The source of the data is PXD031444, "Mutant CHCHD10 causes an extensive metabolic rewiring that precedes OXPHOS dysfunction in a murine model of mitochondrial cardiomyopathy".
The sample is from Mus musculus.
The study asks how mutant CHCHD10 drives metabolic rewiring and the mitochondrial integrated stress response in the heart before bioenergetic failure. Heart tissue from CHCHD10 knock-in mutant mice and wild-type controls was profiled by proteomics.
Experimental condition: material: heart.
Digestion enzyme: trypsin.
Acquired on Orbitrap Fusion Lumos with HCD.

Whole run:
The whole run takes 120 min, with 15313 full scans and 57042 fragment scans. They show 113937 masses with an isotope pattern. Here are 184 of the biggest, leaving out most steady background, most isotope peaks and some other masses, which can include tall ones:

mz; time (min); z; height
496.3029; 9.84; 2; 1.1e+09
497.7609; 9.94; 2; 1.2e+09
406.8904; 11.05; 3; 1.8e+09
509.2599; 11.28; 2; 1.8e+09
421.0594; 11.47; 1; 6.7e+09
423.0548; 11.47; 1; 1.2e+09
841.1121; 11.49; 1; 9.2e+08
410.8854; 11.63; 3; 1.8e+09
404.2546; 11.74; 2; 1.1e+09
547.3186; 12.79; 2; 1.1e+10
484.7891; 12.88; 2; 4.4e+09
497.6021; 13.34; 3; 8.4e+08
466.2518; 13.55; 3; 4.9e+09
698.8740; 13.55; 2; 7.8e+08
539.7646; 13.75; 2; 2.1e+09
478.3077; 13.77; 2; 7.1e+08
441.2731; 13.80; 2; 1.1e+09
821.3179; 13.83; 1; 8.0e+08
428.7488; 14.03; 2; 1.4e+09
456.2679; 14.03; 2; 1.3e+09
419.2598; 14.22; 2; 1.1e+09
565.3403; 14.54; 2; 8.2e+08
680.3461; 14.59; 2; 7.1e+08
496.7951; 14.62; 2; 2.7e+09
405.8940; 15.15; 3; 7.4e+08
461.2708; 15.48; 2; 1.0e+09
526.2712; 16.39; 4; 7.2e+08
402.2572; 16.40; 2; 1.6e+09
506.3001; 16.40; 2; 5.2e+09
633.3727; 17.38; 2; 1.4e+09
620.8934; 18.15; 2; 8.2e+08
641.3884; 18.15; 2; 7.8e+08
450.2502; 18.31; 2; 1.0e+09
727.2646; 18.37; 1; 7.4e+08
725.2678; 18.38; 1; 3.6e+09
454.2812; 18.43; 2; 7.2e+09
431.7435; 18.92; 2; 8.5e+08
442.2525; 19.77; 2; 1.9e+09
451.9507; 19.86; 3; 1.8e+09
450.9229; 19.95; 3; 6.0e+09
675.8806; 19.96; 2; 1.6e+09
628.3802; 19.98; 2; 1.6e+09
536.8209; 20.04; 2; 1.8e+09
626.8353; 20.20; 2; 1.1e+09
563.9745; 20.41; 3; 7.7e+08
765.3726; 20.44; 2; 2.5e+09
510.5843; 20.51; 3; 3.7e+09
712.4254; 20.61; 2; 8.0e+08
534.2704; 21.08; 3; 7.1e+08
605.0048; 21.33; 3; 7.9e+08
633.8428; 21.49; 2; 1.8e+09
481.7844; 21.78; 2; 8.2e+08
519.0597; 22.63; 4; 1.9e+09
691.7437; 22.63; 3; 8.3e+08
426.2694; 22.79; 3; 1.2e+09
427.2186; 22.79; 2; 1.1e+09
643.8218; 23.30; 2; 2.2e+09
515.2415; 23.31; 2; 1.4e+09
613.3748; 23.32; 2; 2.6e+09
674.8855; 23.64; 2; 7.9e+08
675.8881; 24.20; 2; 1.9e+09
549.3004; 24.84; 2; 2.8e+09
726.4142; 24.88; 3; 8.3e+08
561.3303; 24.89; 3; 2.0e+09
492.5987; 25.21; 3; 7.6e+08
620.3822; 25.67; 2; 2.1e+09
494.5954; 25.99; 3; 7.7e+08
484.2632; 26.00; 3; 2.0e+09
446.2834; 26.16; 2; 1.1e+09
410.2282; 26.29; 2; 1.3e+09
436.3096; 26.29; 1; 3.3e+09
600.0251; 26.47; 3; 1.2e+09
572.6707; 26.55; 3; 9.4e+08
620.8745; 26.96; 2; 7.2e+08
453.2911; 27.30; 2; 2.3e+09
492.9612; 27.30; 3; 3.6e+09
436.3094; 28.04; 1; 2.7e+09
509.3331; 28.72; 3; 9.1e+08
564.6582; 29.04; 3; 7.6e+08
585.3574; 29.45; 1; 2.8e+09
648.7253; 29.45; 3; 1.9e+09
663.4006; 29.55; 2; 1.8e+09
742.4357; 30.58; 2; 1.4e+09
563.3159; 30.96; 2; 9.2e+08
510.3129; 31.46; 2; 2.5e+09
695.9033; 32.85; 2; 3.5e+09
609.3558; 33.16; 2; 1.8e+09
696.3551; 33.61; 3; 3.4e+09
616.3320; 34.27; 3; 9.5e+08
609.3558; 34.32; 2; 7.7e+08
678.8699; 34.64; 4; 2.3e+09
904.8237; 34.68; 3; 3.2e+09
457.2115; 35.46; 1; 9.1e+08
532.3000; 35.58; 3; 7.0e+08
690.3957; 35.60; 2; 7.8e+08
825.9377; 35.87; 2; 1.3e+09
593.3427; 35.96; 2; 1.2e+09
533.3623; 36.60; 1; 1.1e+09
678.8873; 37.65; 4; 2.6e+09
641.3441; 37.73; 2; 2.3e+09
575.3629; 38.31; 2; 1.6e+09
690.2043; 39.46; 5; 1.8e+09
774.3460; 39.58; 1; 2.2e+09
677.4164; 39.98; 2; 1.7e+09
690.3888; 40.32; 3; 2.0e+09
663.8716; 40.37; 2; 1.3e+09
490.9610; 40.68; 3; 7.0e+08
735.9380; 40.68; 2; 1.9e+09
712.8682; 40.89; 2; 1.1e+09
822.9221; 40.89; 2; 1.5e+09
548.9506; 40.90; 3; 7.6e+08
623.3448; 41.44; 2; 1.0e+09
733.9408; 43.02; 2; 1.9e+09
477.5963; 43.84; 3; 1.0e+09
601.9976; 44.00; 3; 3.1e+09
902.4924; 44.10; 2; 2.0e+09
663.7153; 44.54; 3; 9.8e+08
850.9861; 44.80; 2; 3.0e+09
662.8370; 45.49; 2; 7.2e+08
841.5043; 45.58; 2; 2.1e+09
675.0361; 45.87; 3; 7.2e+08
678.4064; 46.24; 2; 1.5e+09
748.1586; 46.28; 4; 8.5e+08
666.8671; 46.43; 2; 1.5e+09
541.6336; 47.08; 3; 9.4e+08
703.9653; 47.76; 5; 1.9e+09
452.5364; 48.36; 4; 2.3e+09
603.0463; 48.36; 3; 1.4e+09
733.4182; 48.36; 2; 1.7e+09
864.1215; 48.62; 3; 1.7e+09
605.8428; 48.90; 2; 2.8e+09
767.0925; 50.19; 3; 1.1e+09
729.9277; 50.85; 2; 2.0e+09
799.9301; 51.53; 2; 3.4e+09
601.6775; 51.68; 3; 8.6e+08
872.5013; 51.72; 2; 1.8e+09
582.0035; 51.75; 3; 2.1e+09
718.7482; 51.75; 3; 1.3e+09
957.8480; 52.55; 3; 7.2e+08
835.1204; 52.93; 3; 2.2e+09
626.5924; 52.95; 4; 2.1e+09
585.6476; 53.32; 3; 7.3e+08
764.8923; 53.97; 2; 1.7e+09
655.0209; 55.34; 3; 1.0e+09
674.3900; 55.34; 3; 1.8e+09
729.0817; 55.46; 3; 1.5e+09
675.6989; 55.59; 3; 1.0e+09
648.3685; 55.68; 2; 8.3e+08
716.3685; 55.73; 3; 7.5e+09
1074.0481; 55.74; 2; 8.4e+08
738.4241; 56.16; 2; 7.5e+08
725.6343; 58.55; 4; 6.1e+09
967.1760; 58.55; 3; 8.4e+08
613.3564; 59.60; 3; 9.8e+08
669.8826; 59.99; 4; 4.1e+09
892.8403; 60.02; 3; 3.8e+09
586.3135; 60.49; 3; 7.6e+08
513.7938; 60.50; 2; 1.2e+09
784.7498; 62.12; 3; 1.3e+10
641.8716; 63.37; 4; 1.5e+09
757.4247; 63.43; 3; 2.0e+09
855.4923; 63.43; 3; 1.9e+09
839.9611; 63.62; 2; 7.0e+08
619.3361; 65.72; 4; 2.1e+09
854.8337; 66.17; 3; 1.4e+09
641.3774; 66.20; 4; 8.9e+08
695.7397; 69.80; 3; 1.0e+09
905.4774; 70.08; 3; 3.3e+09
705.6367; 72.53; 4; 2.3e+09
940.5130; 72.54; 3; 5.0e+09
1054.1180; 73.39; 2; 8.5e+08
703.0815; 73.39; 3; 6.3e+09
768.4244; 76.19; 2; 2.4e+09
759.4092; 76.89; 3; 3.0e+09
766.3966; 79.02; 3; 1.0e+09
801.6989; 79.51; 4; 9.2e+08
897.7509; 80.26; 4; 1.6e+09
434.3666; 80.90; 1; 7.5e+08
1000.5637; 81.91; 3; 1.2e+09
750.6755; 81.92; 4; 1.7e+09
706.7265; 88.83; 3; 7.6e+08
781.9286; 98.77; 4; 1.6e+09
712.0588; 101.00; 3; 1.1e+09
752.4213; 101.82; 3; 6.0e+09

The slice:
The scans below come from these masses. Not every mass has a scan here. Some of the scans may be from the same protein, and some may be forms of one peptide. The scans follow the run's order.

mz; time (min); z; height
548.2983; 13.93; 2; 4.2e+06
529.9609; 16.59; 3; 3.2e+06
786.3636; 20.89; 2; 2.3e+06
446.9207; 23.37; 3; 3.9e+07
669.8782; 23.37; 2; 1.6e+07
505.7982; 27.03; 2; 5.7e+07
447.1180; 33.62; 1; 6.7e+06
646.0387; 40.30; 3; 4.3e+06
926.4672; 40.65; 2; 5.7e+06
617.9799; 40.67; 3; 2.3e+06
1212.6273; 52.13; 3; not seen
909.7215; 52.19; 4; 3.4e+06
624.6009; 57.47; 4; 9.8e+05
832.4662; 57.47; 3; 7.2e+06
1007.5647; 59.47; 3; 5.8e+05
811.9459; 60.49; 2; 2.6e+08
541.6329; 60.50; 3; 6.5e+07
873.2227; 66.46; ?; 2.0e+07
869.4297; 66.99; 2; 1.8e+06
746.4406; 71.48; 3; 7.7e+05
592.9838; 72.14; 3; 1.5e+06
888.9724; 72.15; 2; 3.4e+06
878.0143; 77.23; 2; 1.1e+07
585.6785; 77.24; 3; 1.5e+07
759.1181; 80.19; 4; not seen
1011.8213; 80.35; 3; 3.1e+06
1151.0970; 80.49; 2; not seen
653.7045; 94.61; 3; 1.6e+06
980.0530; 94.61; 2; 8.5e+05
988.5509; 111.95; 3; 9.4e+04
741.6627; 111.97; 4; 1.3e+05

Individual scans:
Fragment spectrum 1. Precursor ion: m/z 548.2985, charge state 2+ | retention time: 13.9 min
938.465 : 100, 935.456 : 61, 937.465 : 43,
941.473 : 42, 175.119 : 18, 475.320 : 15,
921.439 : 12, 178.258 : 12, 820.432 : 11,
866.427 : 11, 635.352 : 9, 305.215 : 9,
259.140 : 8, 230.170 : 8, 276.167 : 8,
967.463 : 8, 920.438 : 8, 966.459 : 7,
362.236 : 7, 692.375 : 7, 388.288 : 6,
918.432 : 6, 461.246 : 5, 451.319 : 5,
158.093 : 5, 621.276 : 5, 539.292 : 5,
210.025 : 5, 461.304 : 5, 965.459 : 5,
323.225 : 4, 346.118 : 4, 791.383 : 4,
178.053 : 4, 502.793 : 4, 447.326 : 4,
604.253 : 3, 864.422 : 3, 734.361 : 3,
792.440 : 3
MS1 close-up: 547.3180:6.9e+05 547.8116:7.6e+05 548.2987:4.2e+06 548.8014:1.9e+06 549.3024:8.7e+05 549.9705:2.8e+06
Leading candidate: (+304.21)-GIC(+57.02)GQTR
Posterior probability: 99%
Identified fragments:
- y1, 175.12
- b2, 475.32
- b5, 820.43
- b3, 635.35
- cleaved tag, 305.22
- y2-NH3, 259.14
- y2, 276.17
- b1, 362.24
- b4, 692.38
- y4, 461.25
- y1-NH3, 158.09
- y5, 621.28
- prec-H2O 2+, 539.29
- int C(+57.02)GQ, 346.12
- a2, 447.33
- y5-NH3, 604.25
- y6, 734.36
- a5, 792.44

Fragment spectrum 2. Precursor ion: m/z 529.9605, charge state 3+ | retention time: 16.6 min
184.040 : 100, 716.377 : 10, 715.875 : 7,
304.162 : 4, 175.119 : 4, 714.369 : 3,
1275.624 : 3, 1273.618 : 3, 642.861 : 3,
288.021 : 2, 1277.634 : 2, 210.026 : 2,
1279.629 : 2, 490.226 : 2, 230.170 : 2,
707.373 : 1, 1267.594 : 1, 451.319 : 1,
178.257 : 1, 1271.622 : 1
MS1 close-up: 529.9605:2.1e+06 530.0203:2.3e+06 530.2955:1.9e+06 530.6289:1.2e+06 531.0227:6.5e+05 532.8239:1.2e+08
Leading candidate: (+304.21)-MK(+304.21)TEGEER
Posterior probability: 90%
Identified fragments:
- y2, 304.16
- y1, 175.12
- b6 2+, 642.86
- y4, 490.23

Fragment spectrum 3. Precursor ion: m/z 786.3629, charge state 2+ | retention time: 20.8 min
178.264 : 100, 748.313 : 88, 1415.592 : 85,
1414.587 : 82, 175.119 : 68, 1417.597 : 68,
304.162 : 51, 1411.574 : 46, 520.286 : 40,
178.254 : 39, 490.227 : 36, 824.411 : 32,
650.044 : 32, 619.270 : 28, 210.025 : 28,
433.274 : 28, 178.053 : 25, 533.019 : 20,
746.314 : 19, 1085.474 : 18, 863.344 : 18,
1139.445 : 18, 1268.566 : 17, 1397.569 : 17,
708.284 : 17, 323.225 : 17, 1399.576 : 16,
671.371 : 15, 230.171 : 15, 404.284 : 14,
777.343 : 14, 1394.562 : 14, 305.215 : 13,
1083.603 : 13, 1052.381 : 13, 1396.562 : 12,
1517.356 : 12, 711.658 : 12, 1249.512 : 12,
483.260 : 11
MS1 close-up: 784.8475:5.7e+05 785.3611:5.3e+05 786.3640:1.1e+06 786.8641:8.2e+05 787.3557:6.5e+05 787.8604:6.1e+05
Leading candidate: (+304.21)-QFEDEEGEER
Posterior probability: 99%
Identified fragments:
- y6, 748.31
- y1, 175.12
- y2, 304.16
- y4, 490.23
- b4, 824.41
- y5, 619.27
- b1, 433.27
- y7, 863.34
- y9, 1139.45
- b8, 1268.57
- cleaved tag, 305.22

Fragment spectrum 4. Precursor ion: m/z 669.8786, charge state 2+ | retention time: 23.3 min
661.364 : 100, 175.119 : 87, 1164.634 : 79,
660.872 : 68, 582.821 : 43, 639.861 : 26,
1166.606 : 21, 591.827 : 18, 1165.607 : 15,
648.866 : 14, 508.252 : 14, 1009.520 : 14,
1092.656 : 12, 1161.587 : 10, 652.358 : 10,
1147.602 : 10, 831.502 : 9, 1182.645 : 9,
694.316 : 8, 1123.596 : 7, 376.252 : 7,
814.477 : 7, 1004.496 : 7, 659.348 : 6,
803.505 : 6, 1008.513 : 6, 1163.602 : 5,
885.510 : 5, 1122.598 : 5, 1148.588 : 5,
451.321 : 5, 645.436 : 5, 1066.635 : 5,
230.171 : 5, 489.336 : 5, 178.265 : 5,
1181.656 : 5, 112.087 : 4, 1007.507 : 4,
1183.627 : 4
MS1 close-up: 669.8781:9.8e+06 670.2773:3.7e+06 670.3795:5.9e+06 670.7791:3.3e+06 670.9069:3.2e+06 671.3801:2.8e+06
Leading candidate: (+304.21)-AIRGEAFDR
Posterior probability: 99%
Identified fragments:
- prec-NH3 2+, 661.36
- y1, 175.12
- b8, 1164.63
- prec-H2O 2+, 660.87
- b8 2+, 582.82
- y4, 508.25
- b8-NH3, 1147.60
- b5, 831.50
- y6, 694.32
- b1, 376.25
- b5-NH3, 814.48
- a5, 803.51
- b6-NH3, 885.51
- b3, 645.44
- b2, 489.34
- Imm-R-NH3, 112.09

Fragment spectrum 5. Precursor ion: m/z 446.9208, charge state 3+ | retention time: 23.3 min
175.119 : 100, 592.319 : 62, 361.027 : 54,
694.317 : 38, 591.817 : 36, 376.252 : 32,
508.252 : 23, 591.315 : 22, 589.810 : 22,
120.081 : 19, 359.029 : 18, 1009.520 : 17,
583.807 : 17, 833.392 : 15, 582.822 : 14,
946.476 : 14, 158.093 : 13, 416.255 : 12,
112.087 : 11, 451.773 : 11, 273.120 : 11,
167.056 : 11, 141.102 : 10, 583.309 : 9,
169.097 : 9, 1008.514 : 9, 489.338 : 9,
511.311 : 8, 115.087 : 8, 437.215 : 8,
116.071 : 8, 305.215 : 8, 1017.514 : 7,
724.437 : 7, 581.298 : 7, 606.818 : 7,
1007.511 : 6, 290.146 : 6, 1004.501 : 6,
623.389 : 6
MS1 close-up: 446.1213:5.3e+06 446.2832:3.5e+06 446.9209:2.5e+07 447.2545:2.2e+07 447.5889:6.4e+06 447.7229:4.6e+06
The same neutral mass as scan 4, in a different charge state and at about the same time. Shared peaks include that scan's b1, b2, b8 2+, y1, y4 and y6.
Leading candidate: (+304.21)-AIRGEAFDR
Posterior probability: 99%
Identified fragments:
- y1, 175.12
- y6, 694.32
- b1, 376.25
- y4, 508.25
- Imm-F, 120.08
- y7-NH3, 833.39
- b8 2+, 582.82
- y8-NH3, 946.48
- y1-NH3, 158.09
- b5 2+, 416.26
- Imm-R-NH3, 112.09
- b6 2+, 451.77
- y2-NH3, 273.12
- b2, 489.34
- y3, 437.22
- cleaved tag, 305.22
- y2, 290.15

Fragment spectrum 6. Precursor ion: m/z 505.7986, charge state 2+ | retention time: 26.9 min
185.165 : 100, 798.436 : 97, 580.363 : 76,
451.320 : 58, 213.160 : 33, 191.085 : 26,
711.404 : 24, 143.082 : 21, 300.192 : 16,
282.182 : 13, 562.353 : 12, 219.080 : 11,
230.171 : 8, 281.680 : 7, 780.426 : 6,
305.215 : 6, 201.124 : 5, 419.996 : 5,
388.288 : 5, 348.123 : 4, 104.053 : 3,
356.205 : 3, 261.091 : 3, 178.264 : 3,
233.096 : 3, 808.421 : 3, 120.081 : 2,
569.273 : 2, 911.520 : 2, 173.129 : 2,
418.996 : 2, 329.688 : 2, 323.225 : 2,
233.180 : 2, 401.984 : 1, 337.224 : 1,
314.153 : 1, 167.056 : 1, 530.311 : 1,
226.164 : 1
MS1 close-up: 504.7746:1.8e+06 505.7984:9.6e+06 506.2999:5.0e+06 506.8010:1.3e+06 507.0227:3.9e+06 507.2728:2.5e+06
Leading candidate: unassigned

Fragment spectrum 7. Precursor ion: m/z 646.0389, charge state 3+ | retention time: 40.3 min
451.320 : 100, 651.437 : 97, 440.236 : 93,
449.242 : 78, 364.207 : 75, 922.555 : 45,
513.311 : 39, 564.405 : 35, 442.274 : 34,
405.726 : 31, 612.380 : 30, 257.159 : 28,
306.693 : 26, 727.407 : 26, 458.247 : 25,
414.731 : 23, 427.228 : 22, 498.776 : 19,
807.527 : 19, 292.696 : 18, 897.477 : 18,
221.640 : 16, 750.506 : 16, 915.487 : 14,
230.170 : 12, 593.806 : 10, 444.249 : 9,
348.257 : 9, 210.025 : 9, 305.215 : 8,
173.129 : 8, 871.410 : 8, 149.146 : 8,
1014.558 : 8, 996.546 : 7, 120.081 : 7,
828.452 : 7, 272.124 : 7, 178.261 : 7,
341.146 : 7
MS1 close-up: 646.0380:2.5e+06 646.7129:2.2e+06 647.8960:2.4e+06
Leading candidate: (+304.21)-HAVDTSVN(+0.98)GVSIK(+304.21)
Posterior probability: 99%
Identified fragments:
- y1, 451.32
- y3, 651.44
- b6-H2O 2+, 449.24
- b4 2+, 364.21
- y6, 922.56
- b2, 513.31
- y2, 564.41
- b1, 442.27
- b5-H2O 2+, 405.73
- b3, 612.38
- b2 2+, 257.16
- b3 2+, 306.69
- b4, 727.41
- b6 2+, 458.25
- b5 2+, 414.73
- b7-H2O 2+, 498.78
- y5, 807.53
- b6-H2O, 897.48
- b1 2+, 221.64
- y4, 750.51
- b6, 915.49
- b9 2+, 593.81
- cleaved tag, 305.22
- b7, 1014.56
- b7-H2O, 996.55
- b5, 828.45
- int VN(+0.98)G, 272.12

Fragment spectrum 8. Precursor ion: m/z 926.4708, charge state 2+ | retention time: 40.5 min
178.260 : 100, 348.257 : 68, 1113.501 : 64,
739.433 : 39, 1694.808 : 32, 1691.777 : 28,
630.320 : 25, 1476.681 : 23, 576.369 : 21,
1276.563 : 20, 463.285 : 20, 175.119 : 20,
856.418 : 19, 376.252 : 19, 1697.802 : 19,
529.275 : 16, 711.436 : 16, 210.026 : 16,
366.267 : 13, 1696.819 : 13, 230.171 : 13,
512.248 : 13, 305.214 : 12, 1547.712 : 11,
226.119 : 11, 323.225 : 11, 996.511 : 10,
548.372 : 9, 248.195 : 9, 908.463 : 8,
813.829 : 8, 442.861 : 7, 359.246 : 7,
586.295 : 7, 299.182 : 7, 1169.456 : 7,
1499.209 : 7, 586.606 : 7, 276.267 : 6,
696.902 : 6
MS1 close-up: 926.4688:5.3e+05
Leading candidate: (+304.21)-ASLYPC(+57.02)PETPQER
Posterior probability: 99%
Identified fragments:
- a1, 348.26
- y9, 1113.50
- b4, 739.43
- y5, 630.32
- y12, 1476.68
- b3, 576.37
- y10, 1276.56
- b2, 463.29
- y1, 175.12
- y7, 856.42
- b1, 376.25
- y4, 529.28
- a4, 711.44
- y4-NH3, 512.25
- cleaved tag, 305.21
- int PQ, 226.12
- b6, 996.51
- a3, 548.37

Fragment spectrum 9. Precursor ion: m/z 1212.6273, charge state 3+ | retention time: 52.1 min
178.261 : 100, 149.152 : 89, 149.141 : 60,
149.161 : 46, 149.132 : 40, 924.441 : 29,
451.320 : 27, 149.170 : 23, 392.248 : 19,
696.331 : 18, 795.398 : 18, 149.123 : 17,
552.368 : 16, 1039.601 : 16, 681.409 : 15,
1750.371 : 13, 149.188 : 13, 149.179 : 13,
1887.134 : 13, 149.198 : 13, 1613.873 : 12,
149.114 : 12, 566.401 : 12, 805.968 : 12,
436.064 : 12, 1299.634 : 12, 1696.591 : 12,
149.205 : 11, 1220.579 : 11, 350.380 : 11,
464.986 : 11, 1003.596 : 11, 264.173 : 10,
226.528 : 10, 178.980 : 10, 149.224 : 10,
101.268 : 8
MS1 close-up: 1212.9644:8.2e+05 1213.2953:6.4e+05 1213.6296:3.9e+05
Leading candidate: (+304.21)-SC(+57.02)SGVEFSTSGSSNTDTGK(+304.21)VSGTLETK(+304.21)
Posterior probability: 90%
Identified fragments:
- b6, 924.44
- y1, 451.32
- b1, 392.25
- b4, 696.33
- b5, 795.40
- y2, 552.37
- y7, 1039.60
- y3, 681.41

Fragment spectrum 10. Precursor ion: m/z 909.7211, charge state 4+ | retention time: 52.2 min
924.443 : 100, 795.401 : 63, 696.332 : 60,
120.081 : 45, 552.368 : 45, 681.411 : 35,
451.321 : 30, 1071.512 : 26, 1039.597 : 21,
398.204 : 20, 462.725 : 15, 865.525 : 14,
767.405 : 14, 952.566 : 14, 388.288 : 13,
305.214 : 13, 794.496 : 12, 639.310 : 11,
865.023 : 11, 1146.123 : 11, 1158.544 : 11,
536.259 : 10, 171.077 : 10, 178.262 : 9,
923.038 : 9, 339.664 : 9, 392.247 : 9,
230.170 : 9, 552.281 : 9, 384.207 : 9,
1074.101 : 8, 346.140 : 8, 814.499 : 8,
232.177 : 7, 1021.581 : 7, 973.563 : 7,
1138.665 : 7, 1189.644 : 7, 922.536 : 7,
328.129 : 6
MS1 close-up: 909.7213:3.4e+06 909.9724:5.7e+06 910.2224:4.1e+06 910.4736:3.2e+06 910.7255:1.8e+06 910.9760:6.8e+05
The same neutral mass as scan 9, at another charge and at about the same time. Shared peaks include that scan's b1, b4, b5, b6, y1, y2, y3 and y7.
Leading candidate: (+304.21)-SC(+57.02)SGVEFSTSGSSNTDTGK(+304.21)VSGTLETK(+304.21)
Posterior probability: 99%
Identified fragments:
- b6, 924.44
- b5, 795.40
- b4, 696.33
- Imm-F, 120.08
- y2, 552.37
- y3, 681.41
- y1, 451.32
- b7, 1071.51
- y7, 1039.60
- y11 2+ isotope, 865.53
- a5, 767.41
- y6, 952.57
- cleaved tag, 305.21
- y4, 794.50
- b3, 639.31
- y11 2+, 865.02
- b8, 1158.54
- y12 2+ isotope, 923.04
- b1, 392.25
- b2, 552.28
- y10 2+, 814.50
- y7-H2O, 1021.58
- y8, 1138.67
- y12 2+, 922.54

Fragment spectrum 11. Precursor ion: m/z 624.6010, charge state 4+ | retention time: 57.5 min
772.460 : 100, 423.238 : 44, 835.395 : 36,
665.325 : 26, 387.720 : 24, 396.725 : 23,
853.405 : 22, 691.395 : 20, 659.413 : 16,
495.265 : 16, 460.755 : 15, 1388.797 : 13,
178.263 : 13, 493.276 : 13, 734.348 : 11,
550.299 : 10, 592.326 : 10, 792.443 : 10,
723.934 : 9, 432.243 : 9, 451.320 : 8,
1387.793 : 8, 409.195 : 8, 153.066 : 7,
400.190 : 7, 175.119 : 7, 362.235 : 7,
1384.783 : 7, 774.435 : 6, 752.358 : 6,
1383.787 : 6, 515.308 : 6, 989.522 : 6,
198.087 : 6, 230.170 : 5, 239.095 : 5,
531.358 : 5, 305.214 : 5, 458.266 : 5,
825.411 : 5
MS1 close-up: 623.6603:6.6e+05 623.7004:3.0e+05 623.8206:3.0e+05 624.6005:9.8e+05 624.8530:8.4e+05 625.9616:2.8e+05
Leading candidate: (+304.21)-GMGDSTVPEQQK(+304.21)VELLR
Posterior probability: 99%
Identified fragments:
- y10 2+, 772.46
- b6-H2O, 835.40
- b4, 665.33
- b6, 853.41
- y8 2+, 659.41
- b2, 493.28
- b5-H2O, 734.35
- b3, 550.30
- y9 2+, 723.93
- y1, 175.12
- b1, 362.24
- b5, 752.36
- y10 3+, 515.31
- y6 2+, 531.36
- cleaved tag, 305.21
- a6, 825.41

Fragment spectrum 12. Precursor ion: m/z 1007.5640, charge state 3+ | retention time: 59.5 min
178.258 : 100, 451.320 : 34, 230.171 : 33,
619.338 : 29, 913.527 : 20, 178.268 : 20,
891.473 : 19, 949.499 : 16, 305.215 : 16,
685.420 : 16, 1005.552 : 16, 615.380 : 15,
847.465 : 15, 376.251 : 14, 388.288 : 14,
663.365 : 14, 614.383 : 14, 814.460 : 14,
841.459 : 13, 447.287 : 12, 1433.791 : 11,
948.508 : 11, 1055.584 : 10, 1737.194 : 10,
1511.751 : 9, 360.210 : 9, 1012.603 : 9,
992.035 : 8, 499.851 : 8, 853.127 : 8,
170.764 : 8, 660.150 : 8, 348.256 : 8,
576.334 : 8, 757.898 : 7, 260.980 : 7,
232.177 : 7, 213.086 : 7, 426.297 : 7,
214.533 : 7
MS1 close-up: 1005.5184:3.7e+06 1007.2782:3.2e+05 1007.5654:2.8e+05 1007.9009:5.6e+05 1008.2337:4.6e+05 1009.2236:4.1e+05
Leading candidate: (+304.21)-AAESIDQK(+304.21)NDSQLVVEAYK(+304.21)
Posterior probability: 99%
Identified fragments:
- y1, 451.32
- y5, 913.53
- b6, 891.47
- cleaved tag, 305.22
- y3, 685.42
- b1, 376.25
- b4, 663.37
- y2, 614.38
- y4, 814.46
- b2, 447.29
- b12 2+, 948.51
- y6, 1012.60
- a1, 348.26
- b3, 576.33

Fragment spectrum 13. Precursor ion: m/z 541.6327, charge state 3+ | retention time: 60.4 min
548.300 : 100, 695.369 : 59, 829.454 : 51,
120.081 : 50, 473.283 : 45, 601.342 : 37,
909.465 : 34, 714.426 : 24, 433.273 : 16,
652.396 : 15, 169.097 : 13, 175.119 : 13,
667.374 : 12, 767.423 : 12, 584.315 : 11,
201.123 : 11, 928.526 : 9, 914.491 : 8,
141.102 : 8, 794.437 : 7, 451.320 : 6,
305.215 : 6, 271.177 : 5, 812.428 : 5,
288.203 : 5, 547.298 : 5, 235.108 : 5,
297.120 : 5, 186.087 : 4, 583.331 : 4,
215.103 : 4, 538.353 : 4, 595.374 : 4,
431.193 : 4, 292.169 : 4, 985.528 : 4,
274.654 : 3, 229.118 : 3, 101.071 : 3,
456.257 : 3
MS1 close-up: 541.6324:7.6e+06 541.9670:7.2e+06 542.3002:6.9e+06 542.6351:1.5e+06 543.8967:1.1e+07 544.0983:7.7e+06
Leading candidate: (+304.21)-QDFVDLQGQLR
Posterior probability: 99%
Identified fragments:
- b2, 548.30
- b3, 695.37
- y7, 829.45
- Imm-F, 120.08
- y4, 473.28
- y5, 601.34
- b5, 909.47
- y6, 714.43
- b1, 433.27
- y1, 175.12
- a3, 667.37
- y5-NH3, 584.32
- int DL-CO, 201.12
- y8, 928.53
- b4, 794.44
- cleaved tag, 305.22
- y2-NH3, 271.18
- y7-NH3, 812.43
- y2, 288.20
- int QG, 186.09
- int VD, 215.10
- int DL, 229.12
- Imm-Q, 101.07
- y4-NH3, 456.26

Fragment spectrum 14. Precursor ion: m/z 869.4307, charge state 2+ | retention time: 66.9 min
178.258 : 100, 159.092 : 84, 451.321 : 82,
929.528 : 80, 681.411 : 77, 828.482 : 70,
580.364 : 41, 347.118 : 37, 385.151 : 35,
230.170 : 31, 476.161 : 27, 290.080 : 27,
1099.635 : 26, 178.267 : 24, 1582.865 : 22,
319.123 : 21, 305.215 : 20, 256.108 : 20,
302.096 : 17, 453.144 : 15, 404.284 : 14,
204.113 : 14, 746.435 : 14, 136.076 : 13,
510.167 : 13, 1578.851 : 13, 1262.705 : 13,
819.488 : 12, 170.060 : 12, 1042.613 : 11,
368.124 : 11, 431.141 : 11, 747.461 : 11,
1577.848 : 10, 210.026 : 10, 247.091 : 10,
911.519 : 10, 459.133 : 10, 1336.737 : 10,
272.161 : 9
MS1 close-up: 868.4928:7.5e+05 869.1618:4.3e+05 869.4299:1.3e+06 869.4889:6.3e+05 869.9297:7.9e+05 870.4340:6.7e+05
Leading candidate: WC(+57.02)EYGLTFTEK(+304.21)
Posterior probability: 99%
Identified fragments:
- Imm-W, 159.09
- y1, 451.32
- y5, 929.53
- y3, 681.41
- y4, 828.48
- y2, 580.36
- b2, 347.12
- b3, 476.16
- int C(+57.02)E, 290.08
- y7, 1099.64
- a2, 319.12
- cleaved tag, 305.22
- int C(+57.02)EY, 453.14
- Imm-Y, 136.08
- int C(+57.02)EYG, 510.17
- y8, 1262.71
- y6, 1042.61
- y5-H2O, 911.52
- int GLT, 272.16

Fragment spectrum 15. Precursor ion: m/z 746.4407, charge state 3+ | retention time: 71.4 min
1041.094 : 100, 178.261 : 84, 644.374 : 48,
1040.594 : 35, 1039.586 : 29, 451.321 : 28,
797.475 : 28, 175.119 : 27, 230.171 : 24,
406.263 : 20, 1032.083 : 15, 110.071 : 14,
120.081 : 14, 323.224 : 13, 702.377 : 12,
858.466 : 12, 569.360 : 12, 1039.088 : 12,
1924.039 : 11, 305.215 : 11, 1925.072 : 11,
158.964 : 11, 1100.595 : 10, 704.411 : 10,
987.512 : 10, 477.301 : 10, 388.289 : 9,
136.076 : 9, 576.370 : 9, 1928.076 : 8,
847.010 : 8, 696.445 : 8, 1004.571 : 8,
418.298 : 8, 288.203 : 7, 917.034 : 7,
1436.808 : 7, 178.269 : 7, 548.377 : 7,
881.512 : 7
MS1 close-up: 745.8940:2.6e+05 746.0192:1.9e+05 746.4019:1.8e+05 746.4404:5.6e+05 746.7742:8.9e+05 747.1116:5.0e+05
Leading candidate: (+304.21)-TAVEK(+304.21)LEVDVIQER
Posterior probability: 99%
Identified fragments:
- y5, 644.37
- b9 2+, 797.48
- y1, 175.12
- b1, 406.26
- y7, 858.47
- b5 2+, 569.36
- cleaved tag, 305.22
- y9, 1100.60
- y8, 987.51
- b2, 477.30
- b3, 576.37
- b10 2+, 847.01
- a3, 548.38

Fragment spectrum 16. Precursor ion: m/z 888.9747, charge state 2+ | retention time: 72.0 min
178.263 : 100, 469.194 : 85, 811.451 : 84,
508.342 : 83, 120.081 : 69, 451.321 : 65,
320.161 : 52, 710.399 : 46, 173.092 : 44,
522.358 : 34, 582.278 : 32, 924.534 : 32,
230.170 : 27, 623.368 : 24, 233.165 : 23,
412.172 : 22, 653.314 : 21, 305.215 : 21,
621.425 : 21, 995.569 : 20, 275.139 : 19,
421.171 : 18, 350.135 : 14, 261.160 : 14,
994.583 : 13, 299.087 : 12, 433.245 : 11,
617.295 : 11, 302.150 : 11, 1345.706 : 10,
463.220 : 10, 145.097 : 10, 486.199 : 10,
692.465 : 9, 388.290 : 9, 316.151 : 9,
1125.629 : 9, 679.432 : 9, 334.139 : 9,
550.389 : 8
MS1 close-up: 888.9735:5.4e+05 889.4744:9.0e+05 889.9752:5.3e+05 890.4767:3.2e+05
Leading candidate: TAFISDFAITSDGK(+304.21)
Posterior probability: 99%
Identified fragments:
- y5, 811.45
- y2, 508.34
- Imm-F, 120.08
- y1, 451.32
- b3, 320.16
- y4, 710.40
- b2, 173.09
- y6, 924.53
- y3, 623.37
- int FI-CO, 233.17
- cleaved tag, 305.22
- y7, 995.57
- int SDFA, 421.17
- int SDF, 350.14
- int FI, 261.16
- b4, 433.25
- b6-H2O, 617.30
- b3-H2O, 302.15
- int FISD, 463.22
- a2, 145.10
- int ISD, 316.15
- int DFA, 334.14

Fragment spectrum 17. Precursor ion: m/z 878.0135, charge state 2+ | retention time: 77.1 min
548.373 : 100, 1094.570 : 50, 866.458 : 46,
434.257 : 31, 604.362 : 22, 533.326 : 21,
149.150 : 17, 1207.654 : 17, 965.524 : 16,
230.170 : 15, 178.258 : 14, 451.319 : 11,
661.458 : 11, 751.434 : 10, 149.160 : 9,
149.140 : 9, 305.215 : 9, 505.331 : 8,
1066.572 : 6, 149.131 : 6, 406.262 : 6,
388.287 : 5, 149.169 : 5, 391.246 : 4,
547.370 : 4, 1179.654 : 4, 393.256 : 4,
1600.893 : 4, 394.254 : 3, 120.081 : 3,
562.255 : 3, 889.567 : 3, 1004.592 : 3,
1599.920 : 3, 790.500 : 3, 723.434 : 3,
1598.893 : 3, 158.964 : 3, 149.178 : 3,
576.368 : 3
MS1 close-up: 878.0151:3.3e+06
Leading candidate: (+304.21)-EVAFDVEIPK(+304.21)
Posterior probability: 99%
Identified fragments:
- y2, 548.37
- b7, 1094.57
- b5, 866.46
- b1, 434.26
- b3, 604.36
- b2, 533.33
- b8, 1207.65
- b6, 965.52
- y1, 451.32
- y3, 661.46
- b4, 751.43
- cleaved tag, 305.22
- a2, 505.33
- a7, 1066.57
- a1, 406.26
- a8, 1179.65
- Imm-F, 120.08
- y5, 889.57
- y6, 1004.59
- y4, 790.50
- a4, 723.43
- a3, 576.37

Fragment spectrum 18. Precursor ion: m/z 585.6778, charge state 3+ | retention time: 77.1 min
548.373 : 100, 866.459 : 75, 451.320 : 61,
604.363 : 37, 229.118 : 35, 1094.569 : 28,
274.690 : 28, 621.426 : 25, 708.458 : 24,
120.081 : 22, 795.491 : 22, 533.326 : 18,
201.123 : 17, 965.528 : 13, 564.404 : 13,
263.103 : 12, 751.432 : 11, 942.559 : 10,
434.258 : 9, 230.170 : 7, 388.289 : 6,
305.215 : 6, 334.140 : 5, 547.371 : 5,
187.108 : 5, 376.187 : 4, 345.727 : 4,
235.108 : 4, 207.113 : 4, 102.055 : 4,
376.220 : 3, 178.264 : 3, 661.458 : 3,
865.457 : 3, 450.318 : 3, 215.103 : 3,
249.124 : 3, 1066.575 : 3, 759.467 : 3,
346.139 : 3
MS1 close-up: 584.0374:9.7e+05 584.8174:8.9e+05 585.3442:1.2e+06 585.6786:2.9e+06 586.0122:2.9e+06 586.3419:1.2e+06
The same neutral mass as scan 17, at another charge and at about the same time. Recurring here: scan 17's b3, b4, b5, b6, b7, y1, y2 and y3.
Leading candidate: (+304.21)-EVAFDVEIPK(+304.21)
Posterior probability: 99%
Identified fragments:
- y2, 548.37
- b5, 866.46
- y1, 451.32
- b3, 604.36
- int VE, 229.12
- b7, 1094.57
- y2 2+, 274.69
- Imm-F, 120.08
- b2, 533.33
- int VE-CO, 201.12
- b6, 965.53
- int FD, 263.10
- b4, 751.43
- b1, 434.26
- cleaved tag, 305.22
- int AFD, 334.14
- int DV-CO, 187.11
- int FD-CO, 235.11
- Imm-E, 102.06
- y3, 661.46
- int DV, 215.10
- a7, 1066.58

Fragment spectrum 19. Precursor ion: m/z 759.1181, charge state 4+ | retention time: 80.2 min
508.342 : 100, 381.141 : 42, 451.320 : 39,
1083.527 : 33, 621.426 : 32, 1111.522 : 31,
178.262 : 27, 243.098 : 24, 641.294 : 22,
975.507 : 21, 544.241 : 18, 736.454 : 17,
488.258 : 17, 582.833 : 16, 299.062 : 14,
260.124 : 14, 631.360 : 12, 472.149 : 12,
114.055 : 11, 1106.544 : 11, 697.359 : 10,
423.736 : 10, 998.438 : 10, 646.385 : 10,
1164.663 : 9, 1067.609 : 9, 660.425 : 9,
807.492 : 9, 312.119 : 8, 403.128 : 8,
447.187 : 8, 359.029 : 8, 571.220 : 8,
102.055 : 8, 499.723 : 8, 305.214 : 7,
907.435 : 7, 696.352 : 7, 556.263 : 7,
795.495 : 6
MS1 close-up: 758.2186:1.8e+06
Leading candidate: (+42.01)-AEC(+57.02)C(+57.02)VPVC(+57.02)PRPMC(+57.02)IPPPYADLGK(+304.21)
Posterior probability: 99%
Identified fragments:
- y2, 508.34
- y1, 451.32
- y3, 621.43
- b2, 243.10
- int PPPYAD, 641.29
- int PPYAD, 544.24
- y4, 736.45
- y8 2+, 582.83
- y9 2+, 631.36
- b1, 114.06
- y8, 1164.66
- y7, 1067.61
- y5, 807.49
- b3, 403.13
- int PYAD, 447.19
- Imm-E, 102.06
- cleaved tag, 305.21

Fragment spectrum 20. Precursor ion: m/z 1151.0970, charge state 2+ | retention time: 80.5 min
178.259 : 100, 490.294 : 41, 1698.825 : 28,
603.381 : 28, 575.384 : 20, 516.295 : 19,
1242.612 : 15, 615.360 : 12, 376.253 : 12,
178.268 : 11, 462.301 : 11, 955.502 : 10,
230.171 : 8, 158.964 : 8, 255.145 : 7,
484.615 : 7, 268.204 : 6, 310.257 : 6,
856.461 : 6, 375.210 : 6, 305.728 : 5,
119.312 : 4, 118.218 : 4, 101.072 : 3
Leading candidate: (+304.21)-ANIPIMDTGENPEVPFPR
Posterior probability: 90%
Identified fragments:
- b2, 490.29
- y15, 1698.83
- b3, 603.38
- a3, 575.38
- y4, 516.30
- y11, 1242.61
- y5, 615.36
- b1, 376.25
- a2, 462.30
- y8, 955.50
- y2-NH3, 255.15

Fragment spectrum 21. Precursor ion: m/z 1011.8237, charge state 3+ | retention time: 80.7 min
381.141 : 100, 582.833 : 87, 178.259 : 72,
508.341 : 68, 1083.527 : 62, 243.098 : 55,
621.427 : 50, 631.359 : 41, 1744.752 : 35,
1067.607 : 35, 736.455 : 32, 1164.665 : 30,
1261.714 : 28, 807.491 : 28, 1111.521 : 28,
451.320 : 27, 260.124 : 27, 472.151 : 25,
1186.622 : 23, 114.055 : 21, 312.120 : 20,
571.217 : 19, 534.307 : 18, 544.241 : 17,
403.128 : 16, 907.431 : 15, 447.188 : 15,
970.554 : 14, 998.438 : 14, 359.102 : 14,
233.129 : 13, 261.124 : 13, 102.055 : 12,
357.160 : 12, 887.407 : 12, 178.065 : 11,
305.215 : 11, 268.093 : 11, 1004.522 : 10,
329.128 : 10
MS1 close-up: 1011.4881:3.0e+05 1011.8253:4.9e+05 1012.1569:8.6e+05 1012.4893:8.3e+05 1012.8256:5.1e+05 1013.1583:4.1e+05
Same neutral mass as scan 19, in a different charge state and at about the same time. The peaks in common include that scan's y2, y3, y4, y5, y7, y8, y8 2+ and y9 2+.
Leading candidate: (+42.01)-AEC(+57.02)C(+57.02)VPVC(+57.02)PRPMC(+57.02)IPPPYADLGK(+304.21)
Posterior probability: 99%
Identified fragments:
- y8 2+, 582.83
- y2, 508.34
- b2, 243.10
- y3, 621.43
- y9 2+, 631.36
- y7, 1067.61
- y4, 736.46
- y8, 1164.67
- y9, 1261.71
- y5, 807.49
- y1, 451.32
- y18 2+, 1186.62
- b1, 114.06
- y7 2+, 534.31
- int PPYAD, 544.24
- b3, 403.13
- int PYAD, 447.19
- y6, 970.55
- int PY-CO, 233.13
- int PY, 261.12
- Imm-E, 102.06
- int C(+57.02)VP, 357.16
- cleaved tag, 305.22

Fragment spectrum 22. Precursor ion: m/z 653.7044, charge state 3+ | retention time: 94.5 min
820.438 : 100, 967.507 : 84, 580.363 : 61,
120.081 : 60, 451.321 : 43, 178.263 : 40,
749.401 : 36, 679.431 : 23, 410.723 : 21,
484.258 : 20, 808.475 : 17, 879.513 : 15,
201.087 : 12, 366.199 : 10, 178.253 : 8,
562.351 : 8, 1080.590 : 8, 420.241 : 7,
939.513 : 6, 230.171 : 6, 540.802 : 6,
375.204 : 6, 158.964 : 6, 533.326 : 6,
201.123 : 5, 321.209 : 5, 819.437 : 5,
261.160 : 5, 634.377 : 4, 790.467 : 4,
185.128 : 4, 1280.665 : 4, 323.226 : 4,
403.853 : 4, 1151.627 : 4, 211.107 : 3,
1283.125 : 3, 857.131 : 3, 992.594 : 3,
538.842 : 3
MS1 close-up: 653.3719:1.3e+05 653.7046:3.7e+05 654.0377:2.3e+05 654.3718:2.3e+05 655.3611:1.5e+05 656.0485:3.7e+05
Leading candidate: (+304.21)-DLTDAFLAEVEK(+304.21)
Posterior probability: 99%
Identified fragments:
- b5, 820.44
- b6, 967.51
- y2, 580.36
- Imm-F, 120.08
- y1, 451.32
- b4, 749.40
- y3, 679.43
- y4, 808.48
- y5, 879.51
- int AE, 201.09
- y2-H2O, 562.35
- b7, 1080.59
- b1, 420.24
- a6, 939.51
- b2, 533.33
- int FL, 261.16
- b3, 634.38
- y4-H2O, 790.47
- int LA, 185.13
- b9, 1280.67
- b8, 1151.63
- y6, 992.59

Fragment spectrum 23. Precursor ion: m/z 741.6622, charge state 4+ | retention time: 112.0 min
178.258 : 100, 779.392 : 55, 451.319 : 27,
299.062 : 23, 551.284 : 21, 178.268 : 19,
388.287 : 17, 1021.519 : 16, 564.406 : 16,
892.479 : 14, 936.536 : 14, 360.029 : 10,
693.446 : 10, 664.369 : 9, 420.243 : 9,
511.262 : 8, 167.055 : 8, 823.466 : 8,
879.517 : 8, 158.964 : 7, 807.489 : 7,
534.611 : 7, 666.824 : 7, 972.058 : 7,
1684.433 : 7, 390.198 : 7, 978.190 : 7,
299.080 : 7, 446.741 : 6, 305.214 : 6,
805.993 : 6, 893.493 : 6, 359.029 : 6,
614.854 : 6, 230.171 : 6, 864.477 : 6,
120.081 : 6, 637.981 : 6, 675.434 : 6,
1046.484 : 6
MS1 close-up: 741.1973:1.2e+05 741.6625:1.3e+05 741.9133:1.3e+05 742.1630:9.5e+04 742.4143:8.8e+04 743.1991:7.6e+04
Leading candidate: (+304.21)-DMIDLEANFEK(+304.21)IENELK(+304.21)
Posterior probability: 99%
Identified fragments:
- b4, 779.39
- y1, 451.32
- b2, 551.28
- b6, 1021.52
- y2, 564.41
- b5, 892.48
- y5, 936.54
- y3, 693.45
- b3, 664.37
- b1, 420.24
- int NFEK(+304.21), 823.47
- y9 2+, 879.52
- y4, 807.49
- y11 2+, 972.06
- cleaved tag, 305.21
- y8 2+, 805.99
- Imm-F, 120.08
- y3-H2O, 675.43

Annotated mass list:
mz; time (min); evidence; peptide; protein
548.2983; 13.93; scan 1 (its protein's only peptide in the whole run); (+304.21)-GIC(+57.02)GQTR; Ester hydrolase C11orf54 homolog (Q91V76) (rests on one peptide)
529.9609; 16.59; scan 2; (+304.21)-MK(+304.21)TEGEER; Itih1
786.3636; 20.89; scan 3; (+304.21)-QFEDEEGEER; Acin1
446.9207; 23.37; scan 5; (+304.21)-AIRGEAFDR; Crat
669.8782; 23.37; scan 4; (+304.21)-AIRGEAFDR; Crat
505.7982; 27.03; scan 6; unassigned; -
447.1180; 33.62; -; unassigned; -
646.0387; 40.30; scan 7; (+304.21)-HAVDTSVN(+0.98)GVSIK(+304.21); Itih1
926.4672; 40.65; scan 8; (+304.21)-ASLYPC(+57.02)PETPQER; Atp6v0a1
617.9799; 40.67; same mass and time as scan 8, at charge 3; (+304.21)-ASLYPC(+57.02)PETPQER; Atp6v0a1
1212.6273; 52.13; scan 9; (+304.21)-SC(+57.02)SGVEFSTSGSSNTDTGK(+304.21)VSGTLETK(+304.21); Vdac2
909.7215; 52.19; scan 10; (+304.21)-SC(+57.02)SGVEFSTSGSSNTDTGK(+304.21)VSGTLETK(+304.21); Vdac2
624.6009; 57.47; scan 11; (+304.21)-GMGDSTVPEQQK(+304.21)VELLR; Crat
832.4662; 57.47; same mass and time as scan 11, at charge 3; (+304.21)-GMGDSTVPEQQK(+304.21)VELLR; Crat
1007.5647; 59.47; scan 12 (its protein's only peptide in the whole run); (+304.21)-AAESIDQK(+304.21)NDSQLVVEAYK(+304.21); Fnbp1 (rests on one peptide)
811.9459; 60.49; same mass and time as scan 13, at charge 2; (+304.21)-QDFVDLQGQLR; Crat
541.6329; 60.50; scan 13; (+304.21)-QDFVDLQGQLR; Crat
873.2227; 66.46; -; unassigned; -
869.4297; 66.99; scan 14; WC(+57.02)EYGLTFTEK(+304.21); Vdac2
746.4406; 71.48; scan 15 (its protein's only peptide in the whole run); (+304.21)-TAVEK(+304.21)LEVDVIQER; Hmg20a (rests on one peptide)
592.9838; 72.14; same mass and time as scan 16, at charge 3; TAFISDFAITSDGK(+304.21); Itih1
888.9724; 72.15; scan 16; TAFISDFAITSDGK(+304.21); Itih1
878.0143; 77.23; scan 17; (+304.21)-EVAFDVEIPK(+304.21); Itih1
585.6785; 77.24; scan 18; (+304.21)-EVAFDVEIPK(+304.21); Itih1
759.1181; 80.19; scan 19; (+42.01)-AEC(+57.02)C(+57.02)VPVC(+57.02)PRPMC(+57.02)IPPPYADLGK(+304.21); Vdac2
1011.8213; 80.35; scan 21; (+42.01)-AEC(+57.02)C(+57.02)VPVC(+57.02)PRPMC(+57.02)IPPPYADLGK(+304.21); Vdac2
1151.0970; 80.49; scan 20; (+304.21)-ANIPIMDTGENPEVPFPR; Atp6v0a1
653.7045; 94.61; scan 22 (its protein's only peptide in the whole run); (+304.21)-DLTDAFLAEVEK(+304.21); Cyp2d22 (rests on one peptide)
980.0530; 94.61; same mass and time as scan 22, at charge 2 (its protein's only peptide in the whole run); (+304.21)-DLTDAFLAEVEK(+304.21); Cyp2d22 (rests on one peptide)
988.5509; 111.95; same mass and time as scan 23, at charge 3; (+304.21)-DMIDLEANFEK(+304.21)IENELK(+304.21); Atp6v0a1
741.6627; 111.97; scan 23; (+304.21)-DMIDLEANFEK(+304.21)IENELK(+304.21); Atp6v0a1

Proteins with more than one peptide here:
- Scans 2, 7, 16, 17 and 18: 4 peptides of Inter-alpha-trypsin inhibitor heavy chain H1 (Itih1, Q61702). These scans cover residues 39-51, 81-104 and 576-583 of its 907 residues.
- Scans 4, 5, 11 and 13: 3 peptides of Carnitine O-acetyltransferase (Crat, P47934). These scans cover residues 127-137, 481-497 and 510-518 of its 626 residues.
- Scans 8, 20 and 23: 3 peptides of V-type proton ATPase 116 kDa subunit a 1 (Atp6v0a1, Q9Z1G4). These scans cover residues 75-109 and 249-261 of its 839 residues.
- Scans 9, 10, 14, 19 and 21: 3 peptides of Non-selective voltage-gated ion channel VDAC2 (Vdac2, Q60930). These scans cover residues 2-24, 47-73 and 76-86 of its 295 residues.